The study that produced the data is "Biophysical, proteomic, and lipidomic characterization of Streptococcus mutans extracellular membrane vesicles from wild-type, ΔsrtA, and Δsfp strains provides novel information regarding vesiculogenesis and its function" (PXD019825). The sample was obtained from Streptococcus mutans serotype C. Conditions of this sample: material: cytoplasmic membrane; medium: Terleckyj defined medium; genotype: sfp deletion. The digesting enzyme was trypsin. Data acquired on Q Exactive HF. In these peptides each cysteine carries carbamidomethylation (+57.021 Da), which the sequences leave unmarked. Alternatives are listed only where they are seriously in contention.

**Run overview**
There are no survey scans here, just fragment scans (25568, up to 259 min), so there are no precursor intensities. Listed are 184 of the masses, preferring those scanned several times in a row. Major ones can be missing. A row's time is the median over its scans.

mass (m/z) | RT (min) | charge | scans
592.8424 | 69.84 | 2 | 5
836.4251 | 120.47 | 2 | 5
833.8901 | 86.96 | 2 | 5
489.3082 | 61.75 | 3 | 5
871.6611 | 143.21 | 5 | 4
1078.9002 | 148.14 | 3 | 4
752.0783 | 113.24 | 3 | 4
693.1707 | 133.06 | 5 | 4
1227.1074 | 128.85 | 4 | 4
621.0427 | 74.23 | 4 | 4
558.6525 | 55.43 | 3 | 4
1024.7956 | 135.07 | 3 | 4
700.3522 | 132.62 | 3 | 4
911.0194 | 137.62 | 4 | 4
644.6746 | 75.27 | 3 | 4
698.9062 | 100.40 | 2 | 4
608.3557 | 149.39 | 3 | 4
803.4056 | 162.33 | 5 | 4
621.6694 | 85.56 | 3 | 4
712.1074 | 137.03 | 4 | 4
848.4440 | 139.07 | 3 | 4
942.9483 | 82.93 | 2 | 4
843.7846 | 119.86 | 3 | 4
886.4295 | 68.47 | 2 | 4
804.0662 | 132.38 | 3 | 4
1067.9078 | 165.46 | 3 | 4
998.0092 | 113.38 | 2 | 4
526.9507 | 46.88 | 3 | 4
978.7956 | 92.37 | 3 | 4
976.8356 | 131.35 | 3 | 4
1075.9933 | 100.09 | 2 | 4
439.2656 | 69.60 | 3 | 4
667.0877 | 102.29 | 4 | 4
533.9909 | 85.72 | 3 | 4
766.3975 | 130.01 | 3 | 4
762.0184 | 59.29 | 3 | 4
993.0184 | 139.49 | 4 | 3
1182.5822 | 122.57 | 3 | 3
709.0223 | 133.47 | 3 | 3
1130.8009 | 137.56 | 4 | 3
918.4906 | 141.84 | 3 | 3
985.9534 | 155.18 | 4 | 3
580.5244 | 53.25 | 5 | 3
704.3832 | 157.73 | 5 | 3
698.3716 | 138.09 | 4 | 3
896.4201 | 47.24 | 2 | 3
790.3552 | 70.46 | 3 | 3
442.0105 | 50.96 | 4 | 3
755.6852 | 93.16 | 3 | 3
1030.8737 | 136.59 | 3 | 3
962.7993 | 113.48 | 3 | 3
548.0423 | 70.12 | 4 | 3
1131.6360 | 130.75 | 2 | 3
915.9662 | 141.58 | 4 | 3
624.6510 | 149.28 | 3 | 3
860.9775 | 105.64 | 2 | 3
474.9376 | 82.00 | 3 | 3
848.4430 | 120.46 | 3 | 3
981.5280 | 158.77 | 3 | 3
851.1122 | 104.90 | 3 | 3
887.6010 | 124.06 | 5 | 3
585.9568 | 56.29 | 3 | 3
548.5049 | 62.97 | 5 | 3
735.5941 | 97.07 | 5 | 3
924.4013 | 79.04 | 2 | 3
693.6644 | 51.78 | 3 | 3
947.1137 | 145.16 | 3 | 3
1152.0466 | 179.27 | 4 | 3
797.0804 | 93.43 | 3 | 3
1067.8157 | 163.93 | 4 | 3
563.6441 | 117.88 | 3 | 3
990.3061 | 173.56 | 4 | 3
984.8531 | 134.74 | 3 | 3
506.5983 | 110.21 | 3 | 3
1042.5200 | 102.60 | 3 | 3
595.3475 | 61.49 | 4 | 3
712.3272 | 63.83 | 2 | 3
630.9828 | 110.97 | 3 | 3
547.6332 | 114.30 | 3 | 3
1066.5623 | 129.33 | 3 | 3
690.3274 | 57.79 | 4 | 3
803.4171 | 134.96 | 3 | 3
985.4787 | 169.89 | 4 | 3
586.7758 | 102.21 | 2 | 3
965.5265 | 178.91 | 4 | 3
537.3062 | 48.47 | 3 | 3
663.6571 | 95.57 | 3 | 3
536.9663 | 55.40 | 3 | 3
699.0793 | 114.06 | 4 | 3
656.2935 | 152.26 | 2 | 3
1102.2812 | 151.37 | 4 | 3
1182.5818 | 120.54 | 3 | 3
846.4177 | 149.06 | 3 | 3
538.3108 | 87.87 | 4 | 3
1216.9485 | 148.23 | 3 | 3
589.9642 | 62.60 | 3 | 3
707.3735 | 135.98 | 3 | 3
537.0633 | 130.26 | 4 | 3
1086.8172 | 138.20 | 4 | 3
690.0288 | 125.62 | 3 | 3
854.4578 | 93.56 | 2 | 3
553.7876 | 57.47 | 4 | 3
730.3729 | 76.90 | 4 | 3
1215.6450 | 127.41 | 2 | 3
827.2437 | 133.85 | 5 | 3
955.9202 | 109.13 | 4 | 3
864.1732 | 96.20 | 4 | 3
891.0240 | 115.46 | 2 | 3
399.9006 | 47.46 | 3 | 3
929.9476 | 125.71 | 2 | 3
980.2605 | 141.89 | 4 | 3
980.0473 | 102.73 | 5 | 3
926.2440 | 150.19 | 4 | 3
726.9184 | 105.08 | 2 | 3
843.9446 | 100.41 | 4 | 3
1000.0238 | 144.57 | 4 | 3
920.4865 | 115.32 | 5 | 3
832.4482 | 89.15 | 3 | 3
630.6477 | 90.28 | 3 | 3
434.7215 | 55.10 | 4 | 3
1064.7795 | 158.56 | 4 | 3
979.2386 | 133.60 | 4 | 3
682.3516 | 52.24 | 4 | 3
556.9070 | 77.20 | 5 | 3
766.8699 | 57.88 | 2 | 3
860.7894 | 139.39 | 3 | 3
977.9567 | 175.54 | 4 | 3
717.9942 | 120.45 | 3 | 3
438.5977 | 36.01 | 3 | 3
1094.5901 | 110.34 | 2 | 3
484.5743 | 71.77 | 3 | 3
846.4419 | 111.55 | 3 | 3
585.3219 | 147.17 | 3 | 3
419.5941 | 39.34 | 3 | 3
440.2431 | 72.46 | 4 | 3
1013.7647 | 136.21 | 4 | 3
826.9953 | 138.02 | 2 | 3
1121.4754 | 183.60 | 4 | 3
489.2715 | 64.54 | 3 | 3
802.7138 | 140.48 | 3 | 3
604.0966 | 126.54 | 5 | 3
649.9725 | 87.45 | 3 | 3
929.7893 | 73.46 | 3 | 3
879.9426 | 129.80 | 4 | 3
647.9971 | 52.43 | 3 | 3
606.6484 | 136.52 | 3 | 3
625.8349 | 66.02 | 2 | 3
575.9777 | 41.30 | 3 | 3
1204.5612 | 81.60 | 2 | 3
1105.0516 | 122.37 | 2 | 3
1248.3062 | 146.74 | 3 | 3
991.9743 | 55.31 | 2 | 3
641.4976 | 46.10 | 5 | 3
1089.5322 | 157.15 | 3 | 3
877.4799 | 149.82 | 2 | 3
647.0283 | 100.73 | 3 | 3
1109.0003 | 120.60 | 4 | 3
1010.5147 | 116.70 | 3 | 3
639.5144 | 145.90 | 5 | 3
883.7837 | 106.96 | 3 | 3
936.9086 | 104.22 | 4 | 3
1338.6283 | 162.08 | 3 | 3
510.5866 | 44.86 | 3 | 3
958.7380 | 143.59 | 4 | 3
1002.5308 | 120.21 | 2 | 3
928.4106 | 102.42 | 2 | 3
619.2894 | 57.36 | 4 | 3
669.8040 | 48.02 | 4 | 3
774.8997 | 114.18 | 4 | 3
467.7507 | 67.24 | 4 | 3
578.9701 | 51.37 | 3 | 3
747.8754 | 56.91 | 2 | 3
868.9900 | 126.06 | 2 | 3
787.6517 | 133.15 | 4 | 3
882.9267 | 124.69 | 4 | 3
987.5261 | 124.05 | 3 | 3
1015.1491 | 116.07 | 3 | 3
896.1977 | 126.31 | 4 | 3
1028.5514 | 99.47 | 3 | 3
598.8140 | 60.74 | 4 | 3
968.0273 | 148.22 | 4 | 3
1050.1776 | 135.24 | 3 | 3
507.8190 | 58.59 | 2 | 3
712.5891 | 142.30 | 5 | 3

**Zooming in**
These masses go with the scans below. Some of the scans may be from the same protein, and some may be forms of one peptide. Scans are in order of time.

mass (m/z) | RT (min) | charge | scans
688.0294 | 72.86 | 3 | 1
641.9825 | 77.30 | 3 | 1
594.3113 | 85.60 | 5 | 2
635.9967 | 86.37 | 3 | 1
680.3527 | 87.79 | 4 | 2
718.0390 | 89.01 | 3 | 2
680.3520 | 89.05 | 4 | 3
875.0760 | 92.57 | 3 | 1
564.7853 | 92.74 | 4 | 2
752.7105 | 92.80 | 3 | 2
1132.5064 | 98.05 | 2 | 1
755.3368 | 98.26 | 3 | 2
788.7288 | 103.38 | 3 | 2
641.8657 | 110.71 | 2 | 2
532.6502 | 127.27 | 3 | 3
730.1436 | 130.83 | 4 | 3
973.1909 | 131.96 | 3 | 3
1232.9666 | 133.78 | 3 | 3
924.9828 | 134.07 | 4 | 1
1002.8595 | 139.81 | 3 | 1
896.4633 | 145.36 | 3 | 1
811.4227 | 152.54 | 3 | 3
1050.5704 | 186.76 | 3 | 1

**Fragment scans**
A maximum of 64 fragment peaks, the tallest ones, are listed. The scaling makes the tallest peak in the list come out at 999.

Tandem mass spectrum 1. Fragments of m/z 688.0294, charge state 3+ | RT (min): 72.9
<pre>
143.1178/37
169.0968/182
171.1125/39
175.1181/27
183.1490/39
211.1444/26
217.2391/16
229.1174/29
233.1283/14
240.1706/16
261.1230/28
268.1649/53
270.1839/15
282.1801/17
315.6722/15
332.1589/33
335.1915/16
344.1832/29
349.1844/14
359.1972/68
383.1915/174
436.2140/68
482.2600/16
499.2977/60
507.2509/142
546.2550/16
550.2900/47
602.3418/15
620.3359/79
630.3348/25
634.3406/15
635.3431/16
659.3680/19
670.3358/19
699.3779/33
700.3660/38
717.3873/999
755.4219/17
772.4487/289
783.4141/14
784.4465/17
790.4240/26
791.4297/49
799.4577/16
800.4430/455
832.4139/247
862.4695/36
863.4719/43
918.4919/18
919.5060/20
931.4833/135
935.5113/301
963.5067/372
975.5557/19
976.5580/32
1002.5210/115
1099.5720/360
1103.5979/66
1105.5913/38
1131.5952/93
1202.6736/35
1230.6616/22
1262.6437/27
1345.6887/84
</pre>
Assigned peaks: 175.1181 = y1, 349.1844 = y3, 436.2140 = y4, 507.2509 = y5, 620.3359 = y6, 717.3873 = y7, 359.1972 = y7²⁺, 832.4139 = y8, 931.4833 = y9, 1002.5210 = y10, 1099.5720 = y11, 550.2900 = y11²⁺, 1262.6437 = y12, 499.2977 = b4, 630.3348 = b5, 315.6722 = b5²⁺, 344.1832 = b6²⁺, 800.4430 = b7, 963.5067 = b8, 482.2600 = b8²⁺, 1131.5952 = b10, 1230.6616 = b11, 1345.6887 = b12, 332.1589 = y3-NH3, 699.3779 = y7-H2O, 700.3660 = y7-NH3, 670.3358 = b6-NH3, 783.4141 = b7-NH3, 602.3418 = a5, 772.4487 = a7, 935.5113 = a8, 1202.6736 = a11, 169.0968 = internal-PA, 183.1490 = internal-PL-CO, 211.1444 = internal-PL, 233.1283 = internal-YP-CO, 261.1230 = internal-YP, 268.1649 = internal-PAV, 282.1801 = internal-PLA, 383.1915 = internal-PAVD
Call: RLTQMGIYPAVDPLASSSR
Chance of being right: 0.99
Protein: ATP synthase subunit beta (atpD, P95789)
Probably mixed in: AVVELAGVADITSK [z=2] - 171.1125 = b2, 335.1915 = y3, 634.3406 = y6, 790.4240 = y8, 1103.5979 = y11

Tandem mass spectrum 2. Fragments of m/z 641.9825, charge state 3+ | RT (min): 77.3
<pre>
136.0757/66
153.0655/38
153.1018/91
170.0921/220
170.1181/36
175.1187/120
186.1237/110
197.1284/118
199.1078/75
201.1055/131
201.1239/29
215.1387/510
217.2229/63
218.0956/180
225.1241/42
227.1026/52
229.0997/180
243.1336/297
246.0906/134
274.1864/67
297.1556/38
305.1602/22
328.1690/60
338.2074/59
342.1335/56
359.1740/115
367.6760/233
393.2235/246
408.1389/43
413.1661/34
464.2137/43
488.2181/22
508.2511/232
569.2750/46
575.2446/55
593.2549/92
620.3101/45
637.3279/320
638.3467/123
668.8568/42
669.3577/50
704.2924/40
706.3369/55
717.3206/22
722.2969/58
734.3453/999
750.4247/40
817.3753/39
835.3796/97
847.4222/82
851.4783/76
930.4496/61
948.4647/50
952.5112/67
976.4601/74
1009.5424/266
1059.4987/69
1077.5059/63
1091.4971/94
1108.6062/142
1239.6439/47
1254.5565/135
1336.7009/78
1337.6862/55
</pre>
Assigned peaks: 175.1187 = y1, 393.2235 = y3, 508.2511 = y4, 734.3453 = y6, 367.6760 = y6²⁺, 847.4222 = y7, 1091.4971 = y9, 1254.5565 = y10, 243.1336 = b2, 948.4647 = b8, 1077.5059 = b9, 305.1602 = y2-NH3, 717.3206 = y6-NH3, 225.1241 = b2-H2O, 338.2074 = b3-H2O, 930.4496 = b8-H2O, 1059.4987 = b9-H2O, 215.1387 = a2, 186.1237 = internal-GK, 199.1078 = internal-PE-CO, 227.1026 = internal-PE, 408.1389 = internal-YDE, 413.1661 = internal-PEDA, 464.2137 = internal-GKYD, 136.0757 = immonium Y
Call: EILEGKYDELPEDAFR
Chance of being right: 0.99
Protein: ATP synthase subunit beta (atpD, P95789)
Probably mixed in: NMIEVPMVGTTIPHEVR [z=3] - 246.0906 = b2, 274.1864 = y2, 359.1740 = b3, 488.2181 = b4, 750.4247 = y6, 1009.5424 = y9, 1108.6062 = y10, 1239.6439 = y11, 1336.7009 = y12

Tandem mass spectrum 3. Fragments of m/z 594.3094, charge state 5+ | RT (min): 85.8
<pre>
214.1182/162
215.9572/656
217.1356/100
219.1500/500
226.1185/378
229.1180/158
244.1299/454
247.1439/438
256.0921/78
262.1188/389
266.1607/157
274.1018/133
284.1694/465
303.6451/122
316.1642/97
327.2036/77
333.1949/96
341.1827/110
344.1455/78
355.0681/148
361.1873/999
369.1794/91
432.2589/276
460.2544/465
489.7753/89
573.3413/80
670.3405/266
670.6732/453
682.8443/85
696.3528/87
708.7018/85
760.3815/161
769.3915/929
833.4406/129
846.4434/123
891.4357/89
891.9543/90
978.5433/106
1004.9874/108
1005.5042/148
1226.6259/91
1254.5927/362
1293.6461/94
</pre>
Assigned peaks: 284.1694 = y2, 978.5433 = y8, 489.7753 = y8²⁺, 1293.6461 = y11, 769.3915 = y13²⁺, 833.4406 = y14²⁺, 670.3405 = y17³⁺, 247.1439 = b2, 361.1873 = b3, 460.2544 = b4, 573.3413 = b5, 846.4434 = b8, 266.1607 = y2-H2O, 760.3815 = y13-H2O²⁺, 219.1500 = a2, 333.1949 = a3, 432.2589 = a4, 214.1182 = internal-NV, 226.1185 = internal-QP, 229.1180 = internal-ID, 244.1299 = internal-DK, 256.0921 = internal-GDT-H2O, 262.1188 = internal-FN, 274.1018 = internal-GDT, 316.1642 = internal-PFA, 327.2036 = internal-NVL, 341.1827 = internal-DKP, 344.1455 = internal-DLD, 670.6732 = y17³⁺ 13C
Call: VFNVLGDTIDLDKPFAEDAERQPIHK
Chance of being right: 0.90
Protein: ATP synthase subunit beta (atpD, P95789)

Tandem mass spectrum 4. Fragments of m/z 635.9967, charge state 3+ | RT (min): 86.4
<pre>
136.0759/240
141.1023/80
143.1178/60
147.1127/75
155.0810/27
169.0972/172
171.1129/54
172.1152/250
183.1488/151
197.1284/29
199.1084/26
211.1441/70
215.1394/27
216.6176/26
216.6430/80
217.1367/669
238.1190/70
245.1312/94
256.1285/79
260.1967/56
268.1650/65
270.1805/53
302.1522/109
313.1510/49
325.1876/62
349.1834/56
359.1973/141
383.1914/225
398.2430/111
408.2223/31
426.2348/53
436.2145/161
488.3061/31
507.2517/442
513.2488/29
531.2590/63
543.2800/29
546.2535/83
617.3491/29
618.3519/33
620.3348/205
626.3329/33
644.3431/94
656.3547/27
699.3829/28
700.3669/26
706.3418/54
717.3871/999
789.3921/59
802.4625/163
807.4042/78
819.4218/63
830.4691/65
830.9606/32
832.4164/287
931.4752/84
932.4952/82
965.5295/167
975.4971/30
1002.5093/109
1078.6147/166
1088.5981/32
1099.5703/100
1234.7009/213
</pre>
Compared with scan 1, the neutral mass is about 156.10 Da lighter. Recurring here: scan 1's y4, y5, y6, y7, y7²⁺, y8, y9 and y11. Moved by the same mass: that scan's b7 to 644.3431 (b6 here), b8 to 807.4042 (b7 here), b10 to 975.4971 (b9 here).
Assigned peaks: 349.1834 = y3, 436.2145 = y4, 507.2517 = y5, 620.3348 = y6, 717.3871 = y7, 359.1973 = y7²⁺, 832.4164 = y8, 931.4752 = y9, 1099.5703 = y11, 215.1394 = b2, 531.2590 = b5, 644.3431 = b6, 807.4042 = b7, 975.4971 = b9, 699.3829 = y7-H2O, 700.3669 = y7-NH3, 197.1284 = b2-H2O, 325.1876 = b3-H2O, 513.2488 = b5-H2O, 626.3329 = b6-H2O, 789.3921 = b7-H2O, 141.1023 = internal-PA-CO, 143.1178 = internal-GI-CO, 169.0972 = internal-PA, 171.1129 = internal-GI, 183.1488 = internal-PL-CO, 211.1441 = internal-PL, 268.1650 = internal-PAV, 383.1914 = internal-PAVD, 543.2800 = internal-PLASSS, 136.0759 = immonium Y
Call: LTQMGIYPAVDPLASSSR
Chance of being right: 0.99
Protein: ATP synthase subunit beta (atpD, P95789)
Probably mixed in: MLGPTGIGVLYGKEDILK [z=3] - 147.1127 = y1, 245.1312 = b2, 260.1967 = y2, 302.1522 = b3, 488.3061 = y4, 617.3491 = y5, 802.4625 = y7, 965.5295 = y8, 1078.6147 = y9, 1234.7009 = y11

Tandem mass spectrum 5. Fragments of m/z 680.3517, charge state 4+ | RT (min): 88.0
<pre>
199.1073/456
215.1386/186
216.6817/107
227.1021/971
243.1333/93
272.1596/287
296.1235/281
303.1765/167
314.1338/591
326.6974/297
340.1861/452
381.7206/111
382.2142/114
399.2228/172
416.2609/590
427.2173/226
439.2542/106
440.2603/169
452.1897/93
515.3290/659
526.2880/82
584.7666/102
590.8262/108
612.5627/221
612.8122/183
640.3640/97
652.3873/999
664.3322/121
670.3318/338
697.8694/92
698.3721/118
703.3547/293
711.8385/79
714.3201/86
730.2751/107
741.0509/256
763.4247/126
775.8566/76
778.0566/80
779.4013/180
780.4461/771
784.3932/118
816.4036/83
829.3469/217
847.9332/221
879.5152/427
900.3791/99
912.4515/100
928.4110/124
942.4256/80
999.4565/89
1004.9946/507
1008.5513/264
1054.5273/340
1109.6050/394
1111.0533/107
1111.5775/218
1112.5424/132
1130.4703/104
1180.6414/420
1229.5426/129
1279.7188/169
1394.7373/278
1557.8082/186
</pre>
Assigned peaks: 303.1765 = y2, 416.2609 = y3, 515.3290 = y4, 652.3873 = y5, 326.6974 = y5²⁺, 780.4461 = y6, 879.5152 = y7, 440.2603 = y7²⁺, 1008.5513 = y8, 1109.6050 = y9, 1180.6414 = y10, 590.8262 = y10²⁺, 1279.7188 = y11, 640.3640 = y11²⁺, 1394.7373 = y12, 697.8694 = y12²⁺, 1557.8082 = y13, 779.4013 = y13²⁺, 847.9332 = y14²⁺, 912.4515 = y15²⁺, 1004.9946 = y17²⁺, 670.3318 = y17³⁺, 1054.5273 = y18²⁺, 703.3547 = y18³⁺, 741.0509 = y19³⁺, 612.5627 = y21⁴⁺, 272.1596 = b3, 763.4247 = y6-NH3, 382.2142 = y6-NH3²⁺, 199.1073 = internal-PE-CO, 215.1386 = internal-EI-CO, 227.1021 = internal-PE, 243.1333 = internal-EI, 296.1235 = internal-SPE-H2O, 314.1338 = internal-SPE, 340.1861 = internal-PEI, 399.2228 = internal-EIVG, 427.2173 = internal-LSPE, 439.2542 = internal-PEIV, 452.1897 = internal-GQEH, 612.8122 = y21⁴⁺ 13C, 698.3721 = y12²⁺ 13C
Call: ALSPEIVGQEHYDVATEVQHVLQR
Chance of being right: 0.99
Protein: ATP synthase subunit beta (atpD, P95789)

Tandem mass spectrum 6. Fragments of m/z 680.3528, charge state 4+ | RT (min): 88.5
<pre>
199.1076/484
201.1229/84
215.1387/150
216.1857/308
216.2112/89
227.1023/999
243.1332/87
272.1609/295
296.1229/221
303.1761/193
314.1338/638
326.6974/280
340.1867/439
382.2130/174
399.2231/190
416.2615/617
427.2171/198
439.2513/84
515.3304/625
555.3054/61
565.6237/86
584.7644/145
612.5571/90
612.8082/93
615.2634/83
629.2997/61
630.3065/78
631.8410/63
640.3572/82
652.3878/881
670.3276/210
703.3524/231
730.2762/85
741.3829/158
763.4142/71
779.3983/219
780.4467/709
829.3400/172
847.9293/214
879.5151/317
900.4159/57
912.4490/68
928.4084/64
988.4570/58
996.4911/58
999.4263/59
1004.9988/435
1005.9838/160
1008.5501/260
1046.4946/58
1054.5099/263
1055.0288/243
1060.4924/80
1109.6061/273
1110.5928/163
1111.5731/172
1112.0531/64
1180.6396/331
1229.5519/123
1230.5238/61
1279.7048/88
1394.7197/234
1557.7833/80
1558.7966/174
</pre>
The same precursor as scan 5. Recurring here: scan 5's y13²⁺, y14²⁺, y15²⁺, y17²⁺, y17³⁺, y18²⁺, y18³⁺ and y21⁴⁺.
Assigned peaks: 303.1761 = y2, 416.2615 = y3, 515.3304 = y4, 652.3878 = y5, 326.6974 = y5²⁺, 780.4467 = y6, 879.5151 = y7, 1008.5501 = y8, 1109.6061 = y9, 555.3054 = y9²⁺, 1180.6396 = y10, 1279.7048 = y11, 640.3572 = y11²⁺, 1394.7197 = y12, 1557.7833 = y13, 779.3983 = y13²⁺, 847.9293 = y14²⁺, 565.6237 = y14³⁺, 912.4490 = y15²⁺, 1004.9988 = y17²⁺, 670.3276 = y17³⁺, 1054.5099 = y18²⁺, 703.3524 = y18³⁺, 612.5571 = y21⁴⁺, 272.1609 = b3, 763.4142 = y6-NH3, 382.2130 = y6-NH3²⁺, 631.8410 = y11-NH3²⁺, 996.4911 = y17-NH3²⁺, 199.1076 = internal-PE-CO, 201.1229 = internal-LS, 215.1387 = internal-EI-CO, 227.1023 = internal-PE, 243.1332 = internal-EI, 296.1229 = internal-SPE-H2O, 314.1338 = internal-SPE, 340.1867 = internal-PEI, 399.2231 = internal-EIVG, 427.2171 = internal-LSPE, 439.2513 = internal-PEIV, 612.8082 = y21⁴⁺ 13C
Call: ALSPEIVGQEHYDVATEVQHVLQR
Chance of being right: 0.99
Protein: ATP synthase subunit beta (atpD, P95789)

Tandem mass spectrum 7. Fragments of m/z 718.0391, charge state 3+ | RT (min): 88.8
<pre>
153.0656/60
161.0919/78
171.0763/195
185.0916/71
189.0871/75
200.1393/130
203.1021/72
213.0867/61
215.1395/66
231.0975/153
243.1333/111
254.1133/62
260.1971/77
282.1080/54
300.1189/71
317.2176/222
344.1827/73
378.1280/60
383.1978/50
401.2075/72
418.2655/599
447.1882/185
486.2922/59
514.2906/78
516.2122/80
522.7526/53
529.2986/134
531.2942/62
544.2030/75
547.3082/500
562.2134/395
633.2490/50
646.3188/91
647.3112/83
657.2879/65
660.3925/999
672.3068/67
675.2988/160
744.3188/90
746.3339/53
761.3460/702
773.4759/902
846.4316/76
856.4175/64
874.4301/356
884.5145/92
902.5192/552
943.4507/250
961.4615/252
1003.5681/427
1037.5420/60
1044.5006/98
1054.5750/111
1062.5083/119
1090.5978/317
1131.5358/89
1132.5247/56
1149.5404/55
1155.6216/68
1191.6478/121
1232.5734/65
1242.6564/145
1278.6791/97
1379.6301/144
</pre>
Assigned peaks: 260.1971 = y2, 317.2176 = y3, 418.2655 = y4, 547.3082 = y5, 660.3925 = y6, 773.4759 = y7, 902.5192 = y8, 1003.5681 = y9, 1090.5978 = y10, 1191.6478 = y11, 1278.6791 = y12, 200.1393 = b2, 531.2942 = b5, 646.3188 = b6, 761.3460 = b7, 874.4301 = b8, 961.4615 = b9, 1062.5083 = b10, 1149.5404 = b11, 1379.6301 = b13, 529.2986 = y5-H2O, 884.5145 = y8-H2O, 744.3188 = b7-NH3, 856.4175 = b8-H2O, 943.4507 = b9-H2O, 1044.5006 = b10-H2O, 522.7526 = b10-H2O²⁺, 1131.5358 = b11-H2O, 1132.5247 = b11-NH3, 1232.5734 = b12-H2O, 846.4316 = a8, 161.0919 = internal-ST-CO, 171.0763 = internal-ST-H2O, 185.0916 = internal-PS, 189.0871 = internal-ST, 203.1021 = internal-TE-CO, 213.0867 = internal-TE-H2O, 215.1395 = internal-EI-CO, 231.0975 = internal-TE, 243.1333 = internal-EI, 344.1827 = internal-TEI, 378.1280 = internal-FDD, 447.1882 = internal-PSFD, 562.2134 = internal-PSFDD, 675.2988 = internal-PSFDDL
Call: KAPSFDDLSTSTEILETGIK
Chance of being right: 0.99
Protein: ATP synthase subunit beta (atpD, P95789)

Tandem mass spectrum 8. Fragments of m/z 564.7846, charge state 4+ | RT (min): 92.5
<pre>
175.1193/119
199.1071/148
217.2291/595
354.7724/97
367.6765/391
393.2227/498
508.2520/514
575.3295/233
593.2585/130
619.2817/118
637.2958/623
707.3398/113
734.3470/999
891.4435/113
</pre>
Against scan 2, this peptide measures about 332.18 Da heavier. Shared peaks include scan 2's y1, y3, y4, y6 and y6²⁺.
Assigned peaks: 175.1193 = y1, 393.2227 = y3, 508.2520 = y4, 637.2958 = y5, 734.3470 = y6, 367.6765 = y6²⁺, 619.2817 = y5-H2O
Call: GFKEILEGKYDELPEDAFR
Chance of being right: 0.90
Protein: ATP synthase subunit beta (atpD, P95789)

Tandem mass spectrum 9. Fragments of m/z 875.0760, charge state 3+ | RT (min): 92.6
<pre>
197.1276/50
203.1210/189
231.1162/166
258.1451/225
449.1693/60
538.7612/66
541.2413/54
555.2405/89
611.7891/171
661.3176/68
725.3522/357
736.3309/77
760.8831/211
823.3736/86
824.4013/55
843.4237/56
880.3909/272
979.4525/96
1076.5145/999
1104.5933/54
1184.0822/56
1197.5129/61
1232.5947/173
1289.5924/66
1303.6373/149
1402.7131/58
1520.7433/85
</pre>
Assigned peaks: no assignments
Call: no reliable match

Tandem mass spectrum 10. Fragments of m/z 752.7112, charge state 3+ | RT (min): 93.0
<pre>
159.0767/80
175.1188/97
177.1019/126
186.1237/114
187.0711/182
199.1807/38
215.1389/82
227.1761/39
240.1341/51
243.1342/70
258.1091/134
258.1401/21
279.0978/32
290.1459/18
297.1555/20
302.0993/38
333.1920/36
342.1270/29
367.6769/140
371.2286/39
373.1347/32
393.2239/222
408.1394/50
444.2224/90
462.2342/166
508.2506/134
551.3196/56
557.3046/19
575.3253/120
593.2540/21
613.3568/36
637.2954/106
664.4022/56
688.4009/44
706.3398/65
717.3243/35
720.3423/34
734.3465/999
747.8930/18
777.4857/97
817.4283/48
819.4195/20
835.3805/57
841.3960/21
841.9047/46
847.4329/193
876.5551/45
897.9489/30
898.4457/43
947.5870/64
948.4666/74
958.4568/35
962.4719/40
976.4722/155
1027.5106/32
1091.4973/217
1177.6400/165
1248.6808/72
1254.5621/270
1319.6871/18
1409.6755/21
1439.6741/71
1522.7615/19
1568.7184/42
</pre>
Same neutral mass as scan 8, at another charge. Recurring here: scan 8's y1, y3, y4, y5, y6 and y6²⁺.
Assigned peaks: 175.1188 = y1, 393.2239 = y3, 508.2506 = y4, 637.2954 = y5, 734.3465 = y6, 367.6769 = y6²⁺, 847.4329 = y7, 976.4722 = y8, 1091.4973 = y9, 1254.5621 = y10, 1439.6741 = y12, 720.3423 = y12²⁺, 1568.7184 = y13, 897.9489 = y15²⁺, 962.4719 = y16²⁺, 333.1920 = b3, 462.2342 = b4, 688.4009 = b6, 717.3243 = y6-NH3, 958.4568 = y8-H2O, 444.2224 = b4-H2O, 557.3046 = b5-H2O, 177.1019 = a2, 186.1237 = internal-GK, 199.1807 = internal-IL-CO, 215.1389 = internal-EI-CO, 227.1761 = internal-IL, 243.1342 = internal-EI, 279.0978 = internal-YD, 342.1270 = internal-PED, 371.2286 = internal-KEI, 408.1394 = internal-YDE, 898.4457 = y15²⁺ 13C
Call: GFKEILEGKYDELPEDAFR
Chance of being right: 0.99
Protein: ATP synthase subunit beta (atpD, P95789)
Probably mixed in: DAAANDAVILFVGTK [z=2] - 187.0711 = b2, 258.1091 = b3, 551.3196 = y5, 664.4022 = y6, 777.4857 = y7, 876.5551 = y8, 947.5870 = y9

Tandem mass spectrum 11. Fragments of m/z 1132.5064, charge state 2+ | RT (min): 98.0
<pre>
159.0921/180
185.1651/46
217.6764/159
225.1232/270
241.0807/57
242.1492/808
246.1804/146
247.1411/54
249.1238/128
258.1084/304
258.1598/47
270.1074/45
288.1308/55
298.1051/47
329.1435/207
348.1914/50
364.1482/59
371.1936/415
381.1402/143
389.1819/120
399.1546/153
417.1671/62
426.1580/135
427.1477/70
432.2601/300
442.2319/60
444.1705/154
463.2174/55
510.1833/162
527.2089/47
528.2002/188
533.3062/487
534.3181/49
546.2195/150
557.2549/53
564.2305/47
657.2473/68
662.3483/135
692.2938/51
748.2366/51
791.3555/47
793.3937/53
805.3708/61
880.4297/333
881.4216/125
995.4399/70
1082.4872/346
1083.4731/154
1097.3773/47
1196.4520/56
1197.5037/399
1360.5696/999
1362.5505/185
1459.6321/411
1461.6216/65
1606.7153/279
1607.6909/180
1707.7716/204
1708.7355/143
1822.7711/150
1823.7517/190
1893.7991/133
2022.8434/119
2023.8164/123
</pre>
Assigned peaks: 246.1804 = y2, 432.2601 = y3, 533.3062 = y4, 662.3483 = y5, 793.3937 = y6, 880.4297 = y7, 995.4399 = y8, 1082.4872 = y9, 1197.5037 = y10, 1360.5696 = y11, 1459.6321 = y12, 1606.7153 = y13, 1707.7716 = y14, 1822.7711 = y15, 1893.7991 = y16, 2022.8434 = y17, 242.1492 = b2, 371.1936 = b3, 442.2319 = b4, 557.2549 = b5, 805.3708 = b7, 225.1232 = b2-NH3, 247.1411 = internal-FV, 249.1238 = internal-TF, 258.1084 = internal-QE, 288.1308 = internal-TW, 329.1435 = internal-QEA, 348.1914 = internal-TFV, 364.1482 = internal-DTF, 444.1705 = internal-QEAD, 463.2174 = internal-DTFV, 159.0921 = immonium W
Call: IQEADTFVYDSDSMETWVK
Chance of being right: 0.99
Protein: Zinc ABC transporter substrate-binding protein AdcA (IGS65_001820, A0AAX1K462)

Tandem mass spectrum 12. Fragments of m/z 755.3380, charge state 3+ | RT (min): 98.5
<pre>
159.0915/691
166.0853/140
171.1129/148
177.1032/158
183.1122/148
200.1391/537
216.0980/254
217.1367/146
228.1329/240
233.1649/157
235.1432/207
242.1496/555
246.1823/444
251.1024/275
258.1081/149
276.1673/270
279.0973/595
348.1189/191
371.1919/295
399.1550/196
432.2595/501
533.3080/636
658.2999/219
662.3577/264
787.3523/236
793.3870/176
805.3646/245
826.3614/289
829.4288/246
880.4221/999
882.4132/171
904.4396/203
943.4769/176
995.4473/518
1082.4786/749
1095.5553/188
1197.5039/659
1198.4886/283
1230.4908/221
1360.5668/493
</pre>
The same neutral mass as scan 11, at another charge and at about the same time. The peaks in common include that scan's y3, y4, y6, y7, y8, y9, y10 and y11.
Assigned peaks: 246.1823 = y2, 432.2595 = y3, 533.3080 = y4, 793.3870 = y6, 880.4221 = y7, 995.4473 = y8, 1082.4786 = y9, 1197.5039 = y10, 1360.5668 = y11, 242.1496 = b2, 371.1919 = b3, 658.2999 = b6, 805.3646 = b7, 904.4396 = b8, 787.3523 = b7-H2O, 251.1024 = internal-YD-CO, 258.1081 = internal-QE, 279.0973 = internal-YD, 348.1189 = internal-SME, 159.0915 = immonium W
Call: IQEADTFVYDSDSMETWVK
Chance of being right: 0.99
Protein: Zinc ABC transporter substrate-binding protein AdcA (IGS65_001820, A0AAX1K462)

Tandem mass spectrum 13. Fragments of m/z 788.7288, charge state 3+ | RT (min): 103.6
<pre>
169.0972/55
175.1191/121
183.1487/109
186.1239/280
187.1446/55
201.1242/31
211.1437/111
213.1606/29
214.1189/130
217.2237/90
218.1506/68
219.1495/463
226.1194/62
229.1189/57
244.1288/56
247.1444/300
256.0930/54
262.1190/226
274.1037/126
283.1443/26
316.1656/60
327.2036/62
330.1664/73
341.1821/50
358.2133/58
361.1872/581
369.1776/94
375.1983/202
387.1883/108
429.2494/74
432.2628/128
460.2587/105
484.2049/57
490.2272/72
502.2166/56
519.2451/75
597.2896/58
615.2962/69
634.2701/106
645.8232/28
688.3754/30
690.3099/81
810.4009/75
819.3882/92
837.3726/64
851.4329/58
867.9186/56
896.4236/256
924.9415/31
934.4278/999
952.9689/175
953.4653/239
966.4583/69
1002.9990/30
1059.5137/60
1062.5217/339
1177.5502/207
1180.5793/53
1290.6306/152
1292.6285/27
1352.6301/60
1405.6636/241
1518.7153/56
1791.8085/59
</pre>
Compared with scan 3, this peptide measures about 603.35 Da lighter. Recurring here: scan 3's b2, b3 and b4. Shifted by that mass: that scan's y8 to 375.1983 (y3 here), y11 to 690.3099 (y6 here).
Assigned peaks: 175.1191 = y1, 375.1983 = y3, 490.2272 = y4, 690.3099 = y6, 837.3726 = y7, 934.4278 = y8, 1062.5217 = y9, 1177.5502 = y10, 1290.6306 = y11, 645.8232 = y11²⁺, 1405.6636 = y12, 810.4009 = y14²⁺, 867.9186 = y15²⁺, 896.4236 = y16²⁺, 952.9689 = y17²⁺, 1059.5137 = y19²⁺, 247.1444 = b2, 361.1872 = b3, 460.2587 = b4, 219.1495 = a2, 432.2628 = a4, 186.1239 = internal-NV-CO, 201.1242 = internal-ID-CO, 213.1606 = internal-VL, 214.1189 = internal-NV, 229.1189 = internal-ID, 244.1288 = internal-DK, 256.0930 = internal-GDT-H2O, 262.1190 = internal-FN, 274.1037 = internal-GDT, 316.1656 = internal-PFA, 327.2036 = internal-NVL, 330.1664 = internal-DTI, 341.1821 = internal-DKP, 387.1883 = internal-LGDT, 953.4653 = y17²⁺ 13C
Call: VFNVLGDTIDLDKPFAEDAER
Chance of being right: 0.99
Protein: ATP synthase subunit beta (atpD, P95789)

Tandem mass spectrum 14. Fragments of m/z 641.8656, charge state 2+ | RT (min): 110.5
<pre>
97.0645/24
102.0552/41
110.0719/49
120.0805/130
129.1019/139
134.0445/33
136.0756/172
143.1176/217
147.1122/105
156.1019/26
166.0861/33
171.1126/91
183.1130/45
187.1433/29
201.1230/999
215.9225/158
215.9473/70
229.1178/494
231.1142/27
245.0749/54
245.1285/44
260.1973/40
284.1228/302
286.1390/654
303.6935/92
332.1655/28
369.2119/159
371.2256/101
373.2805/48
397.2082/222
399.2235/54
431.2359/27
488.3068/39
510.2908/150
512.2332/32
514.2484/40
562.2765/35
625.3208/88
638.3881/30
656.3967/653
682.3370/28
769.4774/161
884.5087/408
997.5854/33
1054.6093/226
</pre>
Assigned peaks: no assignments
Call: unidentified

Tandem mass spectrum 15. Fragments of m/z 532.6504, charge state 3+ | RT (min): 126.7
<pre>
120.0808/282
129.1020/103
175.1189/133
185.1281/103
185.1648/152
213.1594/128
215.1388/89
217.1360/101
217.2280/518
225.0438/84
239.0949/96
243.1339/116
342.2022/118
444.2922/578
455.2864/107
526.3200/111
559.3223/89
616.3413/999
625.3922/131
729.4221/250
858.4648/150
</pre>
Assigned peaks: 175.1189 = y1, 444.2922 = y4, 559.3223 = y5, 616.3413 = y6, 729.4221 = y7, 858.4648 = y8, 213.1594 = b2, 455.2864 = b4, 625.3922 = b6, 185.1648 = a2, 185.1281 = internal-AL, 215.1388 = internal-LE-CO, 243.1339 = internal-LE, 342.2022 = internal-VLE
Call: IVLEVALELGDGLVR
Chance of being right: 0.99
Protein: ATP synthase subunit beta (atpD, P95789)

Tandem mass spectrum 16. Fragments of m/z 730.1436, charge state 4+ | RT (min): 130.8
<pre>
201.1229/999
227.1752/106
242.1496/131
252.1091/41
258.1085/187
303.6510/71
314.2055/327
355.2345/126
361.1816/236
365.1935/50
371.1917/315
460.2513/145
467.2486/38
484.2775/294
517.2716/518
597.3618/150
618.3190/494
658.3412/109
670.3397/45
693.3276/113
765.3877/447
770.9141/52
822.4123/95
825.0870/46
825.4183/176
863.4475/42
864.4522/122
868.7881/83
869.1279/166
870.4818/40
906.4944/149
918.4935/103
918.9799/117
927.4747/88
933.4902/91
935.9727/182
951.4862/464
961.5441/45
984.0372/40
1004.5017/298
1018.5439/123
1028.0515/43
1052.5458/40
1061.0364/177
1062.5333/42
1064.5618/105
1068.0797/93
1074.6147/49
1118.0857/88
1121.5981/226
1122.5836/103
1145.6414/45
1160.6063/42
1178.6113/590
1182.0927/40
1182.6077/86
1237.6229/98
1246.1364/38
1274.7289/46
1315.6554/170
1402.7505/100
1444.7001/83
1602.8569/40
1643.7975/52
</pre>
Assigned peaks: 361.1816 = y3, 460.2513 = y4, 517.2716 = y5, 618.3190 = y6, 765.3877 = y7, 864.4522 = y8, 951.4862 = y9, 1064.5618 = y10, 1121.5981 = y11, 1178.6113 = y12, 1315.6554 = y13, 658.3412 = y13²⁺, 1444.7001 = y14, 1643.7975 = y16, 822.4123 = y16²⁺, 935.9727 = y18²⁺, 1004.5017 = y19²⁺, 1061.0364 = y20²⁺, 1182.0927 = y22²⁺, 1246.1364 = y23²⁺, 868.7881 = y24³⁺, 906.4944 = y25³⁺, 201.1229 = b2, 314.2055 = b3, 1274.7289 = b11, 1602.8569 = b14, 870.4818 = b15²⁺, 984.0372 = b18²⁺, 933.4902 = y9-H2O, 467.2486 = y9-H2O²⁺, 1160.6063 = y12-H2O, 927.4747 = y18-NH3²⁺, 1052.5458 = y20-NH3²⁺, 1237.6229 = y23-NH3²⁺, 918.4935 = b17-H2O²⁺, 918.9799 = b17-NH3²⁺, 1018.5439 = b19-H2O²⁺, 1068.0797 = b20-H2O²⁺, 227.1752 = internal-LI, 242.1496 = internal-IQ, 252.1091 = internal-HN, 258.1085 = internal-QE, 355.2345 = internal-LIQ, 365.1935 = internal-IHN, 371.1917 = internal-IQE, 484.2775 = internal-LIQE, 869.1279 = y24³⁺ 13C
Call: TVLIQELIHNIAQEHGGISVFTGVGER
Chance of being right: 0.99
Protein: ATP synthase subunit beta (atpD, P95789)

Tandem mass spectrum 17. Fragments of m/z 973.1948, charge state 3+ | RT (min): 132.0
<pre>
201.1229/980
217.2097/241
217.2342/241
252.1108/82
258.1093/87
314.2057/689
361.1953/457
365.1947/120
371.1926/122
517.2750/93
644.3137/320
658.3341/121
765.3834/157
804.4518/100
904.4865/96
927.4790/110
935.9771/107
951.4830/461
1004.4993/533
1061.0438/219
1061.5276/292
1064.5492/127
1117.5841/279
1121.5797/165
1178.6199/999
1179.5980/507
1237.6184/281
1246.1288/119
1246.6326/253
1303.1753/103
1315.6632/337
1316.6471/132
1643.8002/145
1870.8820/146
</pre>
Same neutral mass as scan 16, at another charge. The peaks in common include scan 16's y12, y13, y13²⁺, y16, y18²⁺, y19²⁺, y20²⁺ and y23²⁺.
Assigned peaks: 517.2750 = y5, 765.3834 = y7, 951.4830 = y9, 1064.5492 = y10, 1121.5797 = y11, 1178.6199 = y12, 1315.6632 = y13, 658.3341 = y13²⁺, 1643.8002 = y16, 935.9771 = y18²⁺, 1004.4993 = y19²⁺, 1061.0438 = y20²⁺, 1117.5841 = y21²⁺, 1246.1288 = y23²⁺, 201.1229 = b2, 314.2057 = b3, 927.4790 = b17²⁺, 1237.6184 = y23-NH3²⁺, 258.1093 = internal-QE, 371.1926 = internal-IQE, 1246.6326 = y23²⁺ 13C
Call: TVLIQELIHNIAQEHGGISVFTGVGER
Chance of being right: 0.90
Protein: ATP synthase subunit beta (atpD, P95789)

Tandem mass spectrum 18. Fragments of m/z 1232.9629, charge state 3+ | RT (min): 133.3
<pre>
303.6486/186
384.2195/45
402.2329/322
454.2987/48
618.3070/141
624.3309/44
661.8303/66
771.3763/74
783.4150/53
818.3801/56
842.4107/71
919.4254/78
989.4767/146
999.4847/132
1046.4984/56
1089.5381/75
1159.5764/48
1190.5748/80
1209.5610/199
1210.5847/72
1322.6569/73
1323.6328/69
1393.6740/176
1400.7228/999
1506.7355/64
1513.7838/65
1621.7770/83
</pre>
Assigned peaks: 402.2329 = y4, 618.3070 = y6, 818.3801 = y8, 919.4254 = y9, 1089.5381 = y11, 1190.5748 = y12, 1400.7228 = y14, 1513.7838 = y15, 771.3763 = b7, 842.4107 = b8, 989.4767 = b9, 1046.4984 = b10, 1209.5610 = b11, 1322.6569 = b12, 661.8303 = b12²⁺, 1393.6740 = b13, 1506.7355 = b14, 1621.7770 = b15, 384.2195 = y4-H2O
Call: SFVTQHAAFGYLALDYGLTQIPITGLTAESEPSAK
Chance of being right: 0.90
Protein: Zinc ABC transporter substrate-binding protein AdcA (IGS65_001820, A0AAX1K462)

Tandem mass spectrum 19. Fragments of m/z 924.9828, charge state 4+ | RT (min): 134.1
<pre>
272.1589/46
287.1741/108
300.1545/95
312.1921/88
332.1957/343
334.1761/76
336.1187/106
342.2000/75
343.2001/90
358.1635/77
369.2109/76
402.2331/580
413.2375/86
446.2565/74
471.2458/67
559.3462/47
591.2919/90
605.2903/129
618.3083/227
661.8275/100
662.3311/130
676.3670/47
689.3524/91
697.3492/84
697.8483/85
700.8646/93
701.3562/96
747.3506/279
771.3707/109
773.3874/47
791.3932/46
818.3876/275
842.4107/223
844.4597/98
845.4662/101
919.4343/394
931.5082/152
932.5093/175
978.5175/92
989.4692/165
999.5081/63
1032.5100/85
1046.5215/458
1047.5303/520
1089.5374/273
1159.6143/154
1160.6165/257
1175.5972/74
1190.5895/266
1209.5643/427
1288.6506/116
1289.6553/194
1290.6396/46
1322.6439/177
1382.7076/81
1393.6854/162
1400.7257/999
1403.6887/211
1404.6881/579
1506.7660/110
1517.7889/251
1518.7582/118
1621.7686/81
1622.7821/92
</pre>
Same neutral mass as scan 18, at another charge. The peaks in common include scan 18's b14, y4, y6, y8, y9, y11, y12 and y14.
Assigned peaks: 402.2331 = y4, 618.3083 = y6, 747.3506 = y7, 818.3876 = y8, 919.4343 = y9, 1032.5100 = y10, 1089.5374 = y11, 1190.5895 = y12, 1400.7257 = y14, 700.8646 = y14²⁺, 334.1761 = b3, 771.3707 = b7, 842.4107 = b8, 989.4692 = b9, 1209.5643 = b11, 605.2903 = b11²⁺, 1322.6439 = b12, 661.8275 = b12²⁺, 1393.6854 = b13, 697.3492 = b13²⁺, 1506.7660 = b14, 287.1741 = y3-H2O, 1382.7076 = y14-H2O, 272.1589 = internal-GLT, 300.1545 = internal-ALD, 312.1921 = internal-PIT, 336.1187 = internal-DYG, 369.2109 = internal-PITG, 413.2375 = internal-LALD, 662.3311 = b12²⁺ 13C, 697.8483 = b13²⁺ 13C
Call: SFVTQHAAFGYLALDYGLTQIPITGLTAESEPSAK
Chance of being right: 0.90
Protein: Zinc ABC transporter substrate-binding protein AdcA (IGS65_001820, A0AAX1K462)

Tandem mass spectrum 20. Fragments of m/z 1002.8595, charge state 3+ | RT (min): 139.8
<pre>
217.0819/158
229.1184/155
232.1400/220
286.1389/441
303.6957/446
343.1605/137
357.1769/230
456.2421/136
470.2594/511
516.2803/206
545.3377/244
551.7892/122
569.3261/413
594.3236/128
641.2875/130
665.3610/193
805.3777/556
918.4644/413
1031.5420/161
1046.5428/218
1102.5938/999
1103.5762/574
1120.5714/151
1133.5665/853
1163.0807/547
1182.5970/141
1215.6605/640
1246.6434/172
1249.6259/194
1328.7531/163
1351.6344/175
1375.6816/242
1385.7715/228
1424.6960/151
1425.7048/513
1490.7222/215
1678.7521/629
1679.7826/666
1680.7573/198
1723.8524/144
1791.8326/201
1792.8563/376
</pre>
Assigned peaks: 232.1400 = y2, 545.3377 = y5, 1046.5428 = y9, 1133.5665 = y10, 1246.6434 = y11, 1375.6816 = y12, 1490.7222 = y13, 1678.7521 = y15, 1791.8326 = y16, 805.3777 = b6, 918.4644 = b7, 1031.5420 = b8, 516.2803 = b8²⁺, 1102.5938 = b9, 551.7892 = b9²⁺, 1215.6605 = b10, 1328.7531 = b11, 1385.7715 = b12, 229.1184 = internal-DI, 357.1769 = internal-LQD, 470.2594 = internal-LQDI
Call: YRELQDIIAILGMDELSDEEKTLVGR
Chance of being right: 0.90
Protein: ATP synthase subunit beta (atpD, P95789)

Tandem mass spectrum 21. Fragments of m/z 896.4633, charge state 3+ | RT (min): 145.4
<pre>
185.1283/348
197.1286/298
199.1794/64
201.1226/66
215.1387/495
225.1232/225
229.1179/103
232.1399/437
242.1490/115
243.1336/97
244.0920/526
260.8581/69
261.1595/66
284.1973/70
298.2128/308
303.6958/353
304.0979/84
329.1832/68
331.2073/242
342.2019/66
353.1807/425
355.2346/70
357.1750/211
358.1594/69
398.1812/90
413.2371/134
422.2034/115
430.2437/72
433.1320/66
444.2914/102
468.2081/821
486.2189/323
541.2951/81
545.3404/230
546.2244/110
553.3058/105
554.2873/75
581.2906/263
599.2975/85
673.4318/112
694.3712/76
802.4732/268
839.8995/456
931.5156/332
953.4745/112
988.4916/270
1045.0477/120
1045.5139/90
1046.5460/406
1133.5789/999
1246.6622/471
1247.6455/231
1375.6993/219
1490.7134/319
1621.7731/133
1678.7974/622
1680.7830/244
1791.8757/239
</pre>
Relative to scan 20, this peptide measures about 319.19 Da lighter. Recurring here: that scan's y2, y5, y9, y10, y11, y12 and y13.
Assigned peaks: 232.1399 = y2, 331.2073 = y3, 444.2914 = y4, 545.3404 = y5, 673.4318 = y6, 802.4732 = y7, 931.5156 = y8, 1046.5460 = y9, 1133.5789 = y10, 1246.6622 = y11, 1375.6993 = y12, 1490.7134 = y13, 1621.7731 = y14, 1678.7974 = y15, 839.8995 = y15²⁺, 1791.8757 = y16, 988.4916 = y18²⁺, 1045.0477 = y19²⁺, 243.1336 = b2, 486.2189 = b4, 599.2975 = b5, 225.1232 = b2-H2O, 353.1807 = b3-H2O, 468.2081 = b4-H2O, 581.2906 = b5-H2O, 694.3712 = b6-H2O, 215.1387 = a2, 185.1283 = internal-IA, 201.1226 = internal-LS, 229.1179 = internal-DI, 242.1490 = internal-LQ, 244.0920 = internal-QD, 284.1973 = internal-ILG, 298.2128 = internal-IIA, 304.0979 = internal-GMD, 342.2019 = internal-DII, 355.2346 = internal-AILG, 357.1750 = internal-LQD, 358.1594 = internal-DEL, 413.2371 = internal-DIIA
Call: ELQDIIAILGMDELSDEEKTLVGR
Chance of being right: 0.99
Protein: ATP synthase subunit beta (atpD, P95789)

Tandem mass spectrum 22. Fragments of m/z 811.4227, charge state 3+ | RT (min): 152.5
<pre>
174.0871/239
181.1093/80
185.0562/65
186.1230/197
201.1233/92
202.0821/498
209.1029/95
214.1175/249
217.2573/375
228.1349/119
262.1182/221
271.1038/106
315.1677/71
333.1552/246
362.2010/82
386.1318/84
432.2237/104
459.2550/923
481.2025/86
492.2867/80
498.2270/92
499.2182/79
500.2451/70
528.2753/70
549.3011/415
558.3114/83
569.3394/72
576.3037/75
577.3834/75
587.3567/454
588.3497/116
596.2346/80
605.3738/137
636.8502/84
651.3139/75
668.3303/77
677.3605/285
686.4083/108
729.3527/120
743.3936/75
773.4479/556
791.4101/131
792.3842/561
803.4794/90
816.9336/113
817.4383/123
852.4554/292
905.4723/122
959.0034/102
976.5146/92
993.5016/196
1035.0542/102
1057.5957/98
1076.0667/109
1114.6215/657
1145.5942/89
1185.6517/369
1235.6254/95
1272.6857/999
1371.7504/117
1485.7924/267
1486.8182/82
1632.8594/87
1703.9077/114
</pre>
Assigned peaks: no assignments
Call: not identified

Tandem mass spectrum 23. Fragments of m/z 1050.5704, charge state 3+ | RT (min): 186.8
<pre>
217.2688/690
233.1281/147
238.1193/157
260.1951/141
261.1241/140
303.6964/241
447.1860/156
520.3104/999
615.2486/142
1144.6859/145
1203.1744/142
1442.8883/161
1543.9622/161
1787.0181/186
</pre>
Assigned peaks: 260.1951 = y2, 520.3104 = y4, 1144.6859 = y10, 1442.8883 = y13, 238.1193 = b3-H2O, 233.1281 = internal-PY-CO, 261.1241 = internal-PY, 447.1860 = internal-PSFD
Call: APSFDDLSTSTEILETGIKVIDLLAPYLK
Chance of being right: 0.60
Protein: ATP synthase subunit beta (atpD, P95789), if the peptide is right

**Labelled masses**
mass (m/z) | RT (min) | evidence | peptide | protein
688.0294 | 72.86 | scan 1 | RLTQMGIYPAVDPLASSSR | atpD
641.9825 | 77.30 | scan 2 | EILEGKYDELPEDAFR | atpD
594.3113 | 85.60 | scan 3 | VFNVLGDTIDLDKPFAEDAERQPIHK | atpD
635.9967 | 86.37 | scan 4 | LTQMGIYPAVDPLASSSR | atpD
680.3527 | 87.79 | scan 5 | ALSPEIVGQEHYDVATEVQHVLQR | atpD
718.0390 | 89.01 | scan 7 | KAPSFDDLSTSTEILETGIK | atpD
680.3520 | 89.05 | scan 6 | ALSPEIVGQEHYDVATEVQHVLQR | atpD
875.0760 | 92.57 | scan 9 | unlabelled | -
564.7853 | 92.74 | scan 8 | GFKEILEGKYDELPEDAFR | atpD
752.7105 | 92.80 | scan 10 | GFKEILEGKYDELPEDAFR | atpD
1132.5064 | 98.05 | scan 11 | IQEADTFVYDSDSMETWVK | Zinc ABC transporter substrate-binding protein AdcA (A0AAX1K462)
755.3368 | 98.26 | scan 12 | IQEADTFVYDSDSMETWVK | Zinc ABC transporter substrate-binding protein AdcA (A0AAX1K462)
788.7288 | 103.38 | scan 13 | VFNVLGDTIDLDKPFAEDAER | atpD
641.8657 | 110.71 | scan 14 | unlabelled | -
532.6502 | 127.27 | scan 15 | IVLEVALELGDGLVR | atpD
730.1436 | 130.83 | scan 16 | TVLIQELIHNIAQEHGGISVFTGVGER | atpD
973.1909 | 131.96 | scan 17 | TVLIQELIHNIAQEHGGISVFTGVGER | atpD
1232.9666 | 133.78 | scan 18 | SFVTQHAAFGYLALDYGLTQIPITGLTAESEPSAK | Zinc ABC transporter substrate-binding protein AdcA (A0AAX1K462)
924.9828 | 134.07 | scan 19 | SFVTQHAAFGYLALDYGLTQIPITGLTAESEPSAK | Zinc ABC transporter substrate-binding protein AdcA (A0AAX1K462)
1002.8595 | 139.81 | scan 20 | YRELQDIIAILGMDELSDEEKTLVGR | atpD
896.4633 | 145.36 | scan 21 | ELQDIIAILGMDELSDEEKTLVGR | atpD
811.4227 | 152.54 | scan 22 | unlabelled | -
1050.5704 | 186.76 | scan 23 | APSFDDLSTSTEILETGIKVIDLLAPYLK (uncertain) | atpD, if the peptide is right

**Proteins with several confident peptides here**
- Scans 1, 2, 3, 4, 5, 6, 7, 8, 10, 13, 15, 16, 17, 20 and 21: 12 peptides of ATP synthase subunit beta (atpD, P95789). These scans cover residues 43-57, 92-137, 162-188, 331-399 and 433-451 of its 468 residues. Scan 23 may belong here too.
- Scans 11, 12, 18 and 19: 2 peptides of Zinc ABC transporter substrate-binding protein AdcA (IGS65_001820, A0AAX1K462). These scans cover residues 82-100 and 202-236 of its 505 residues.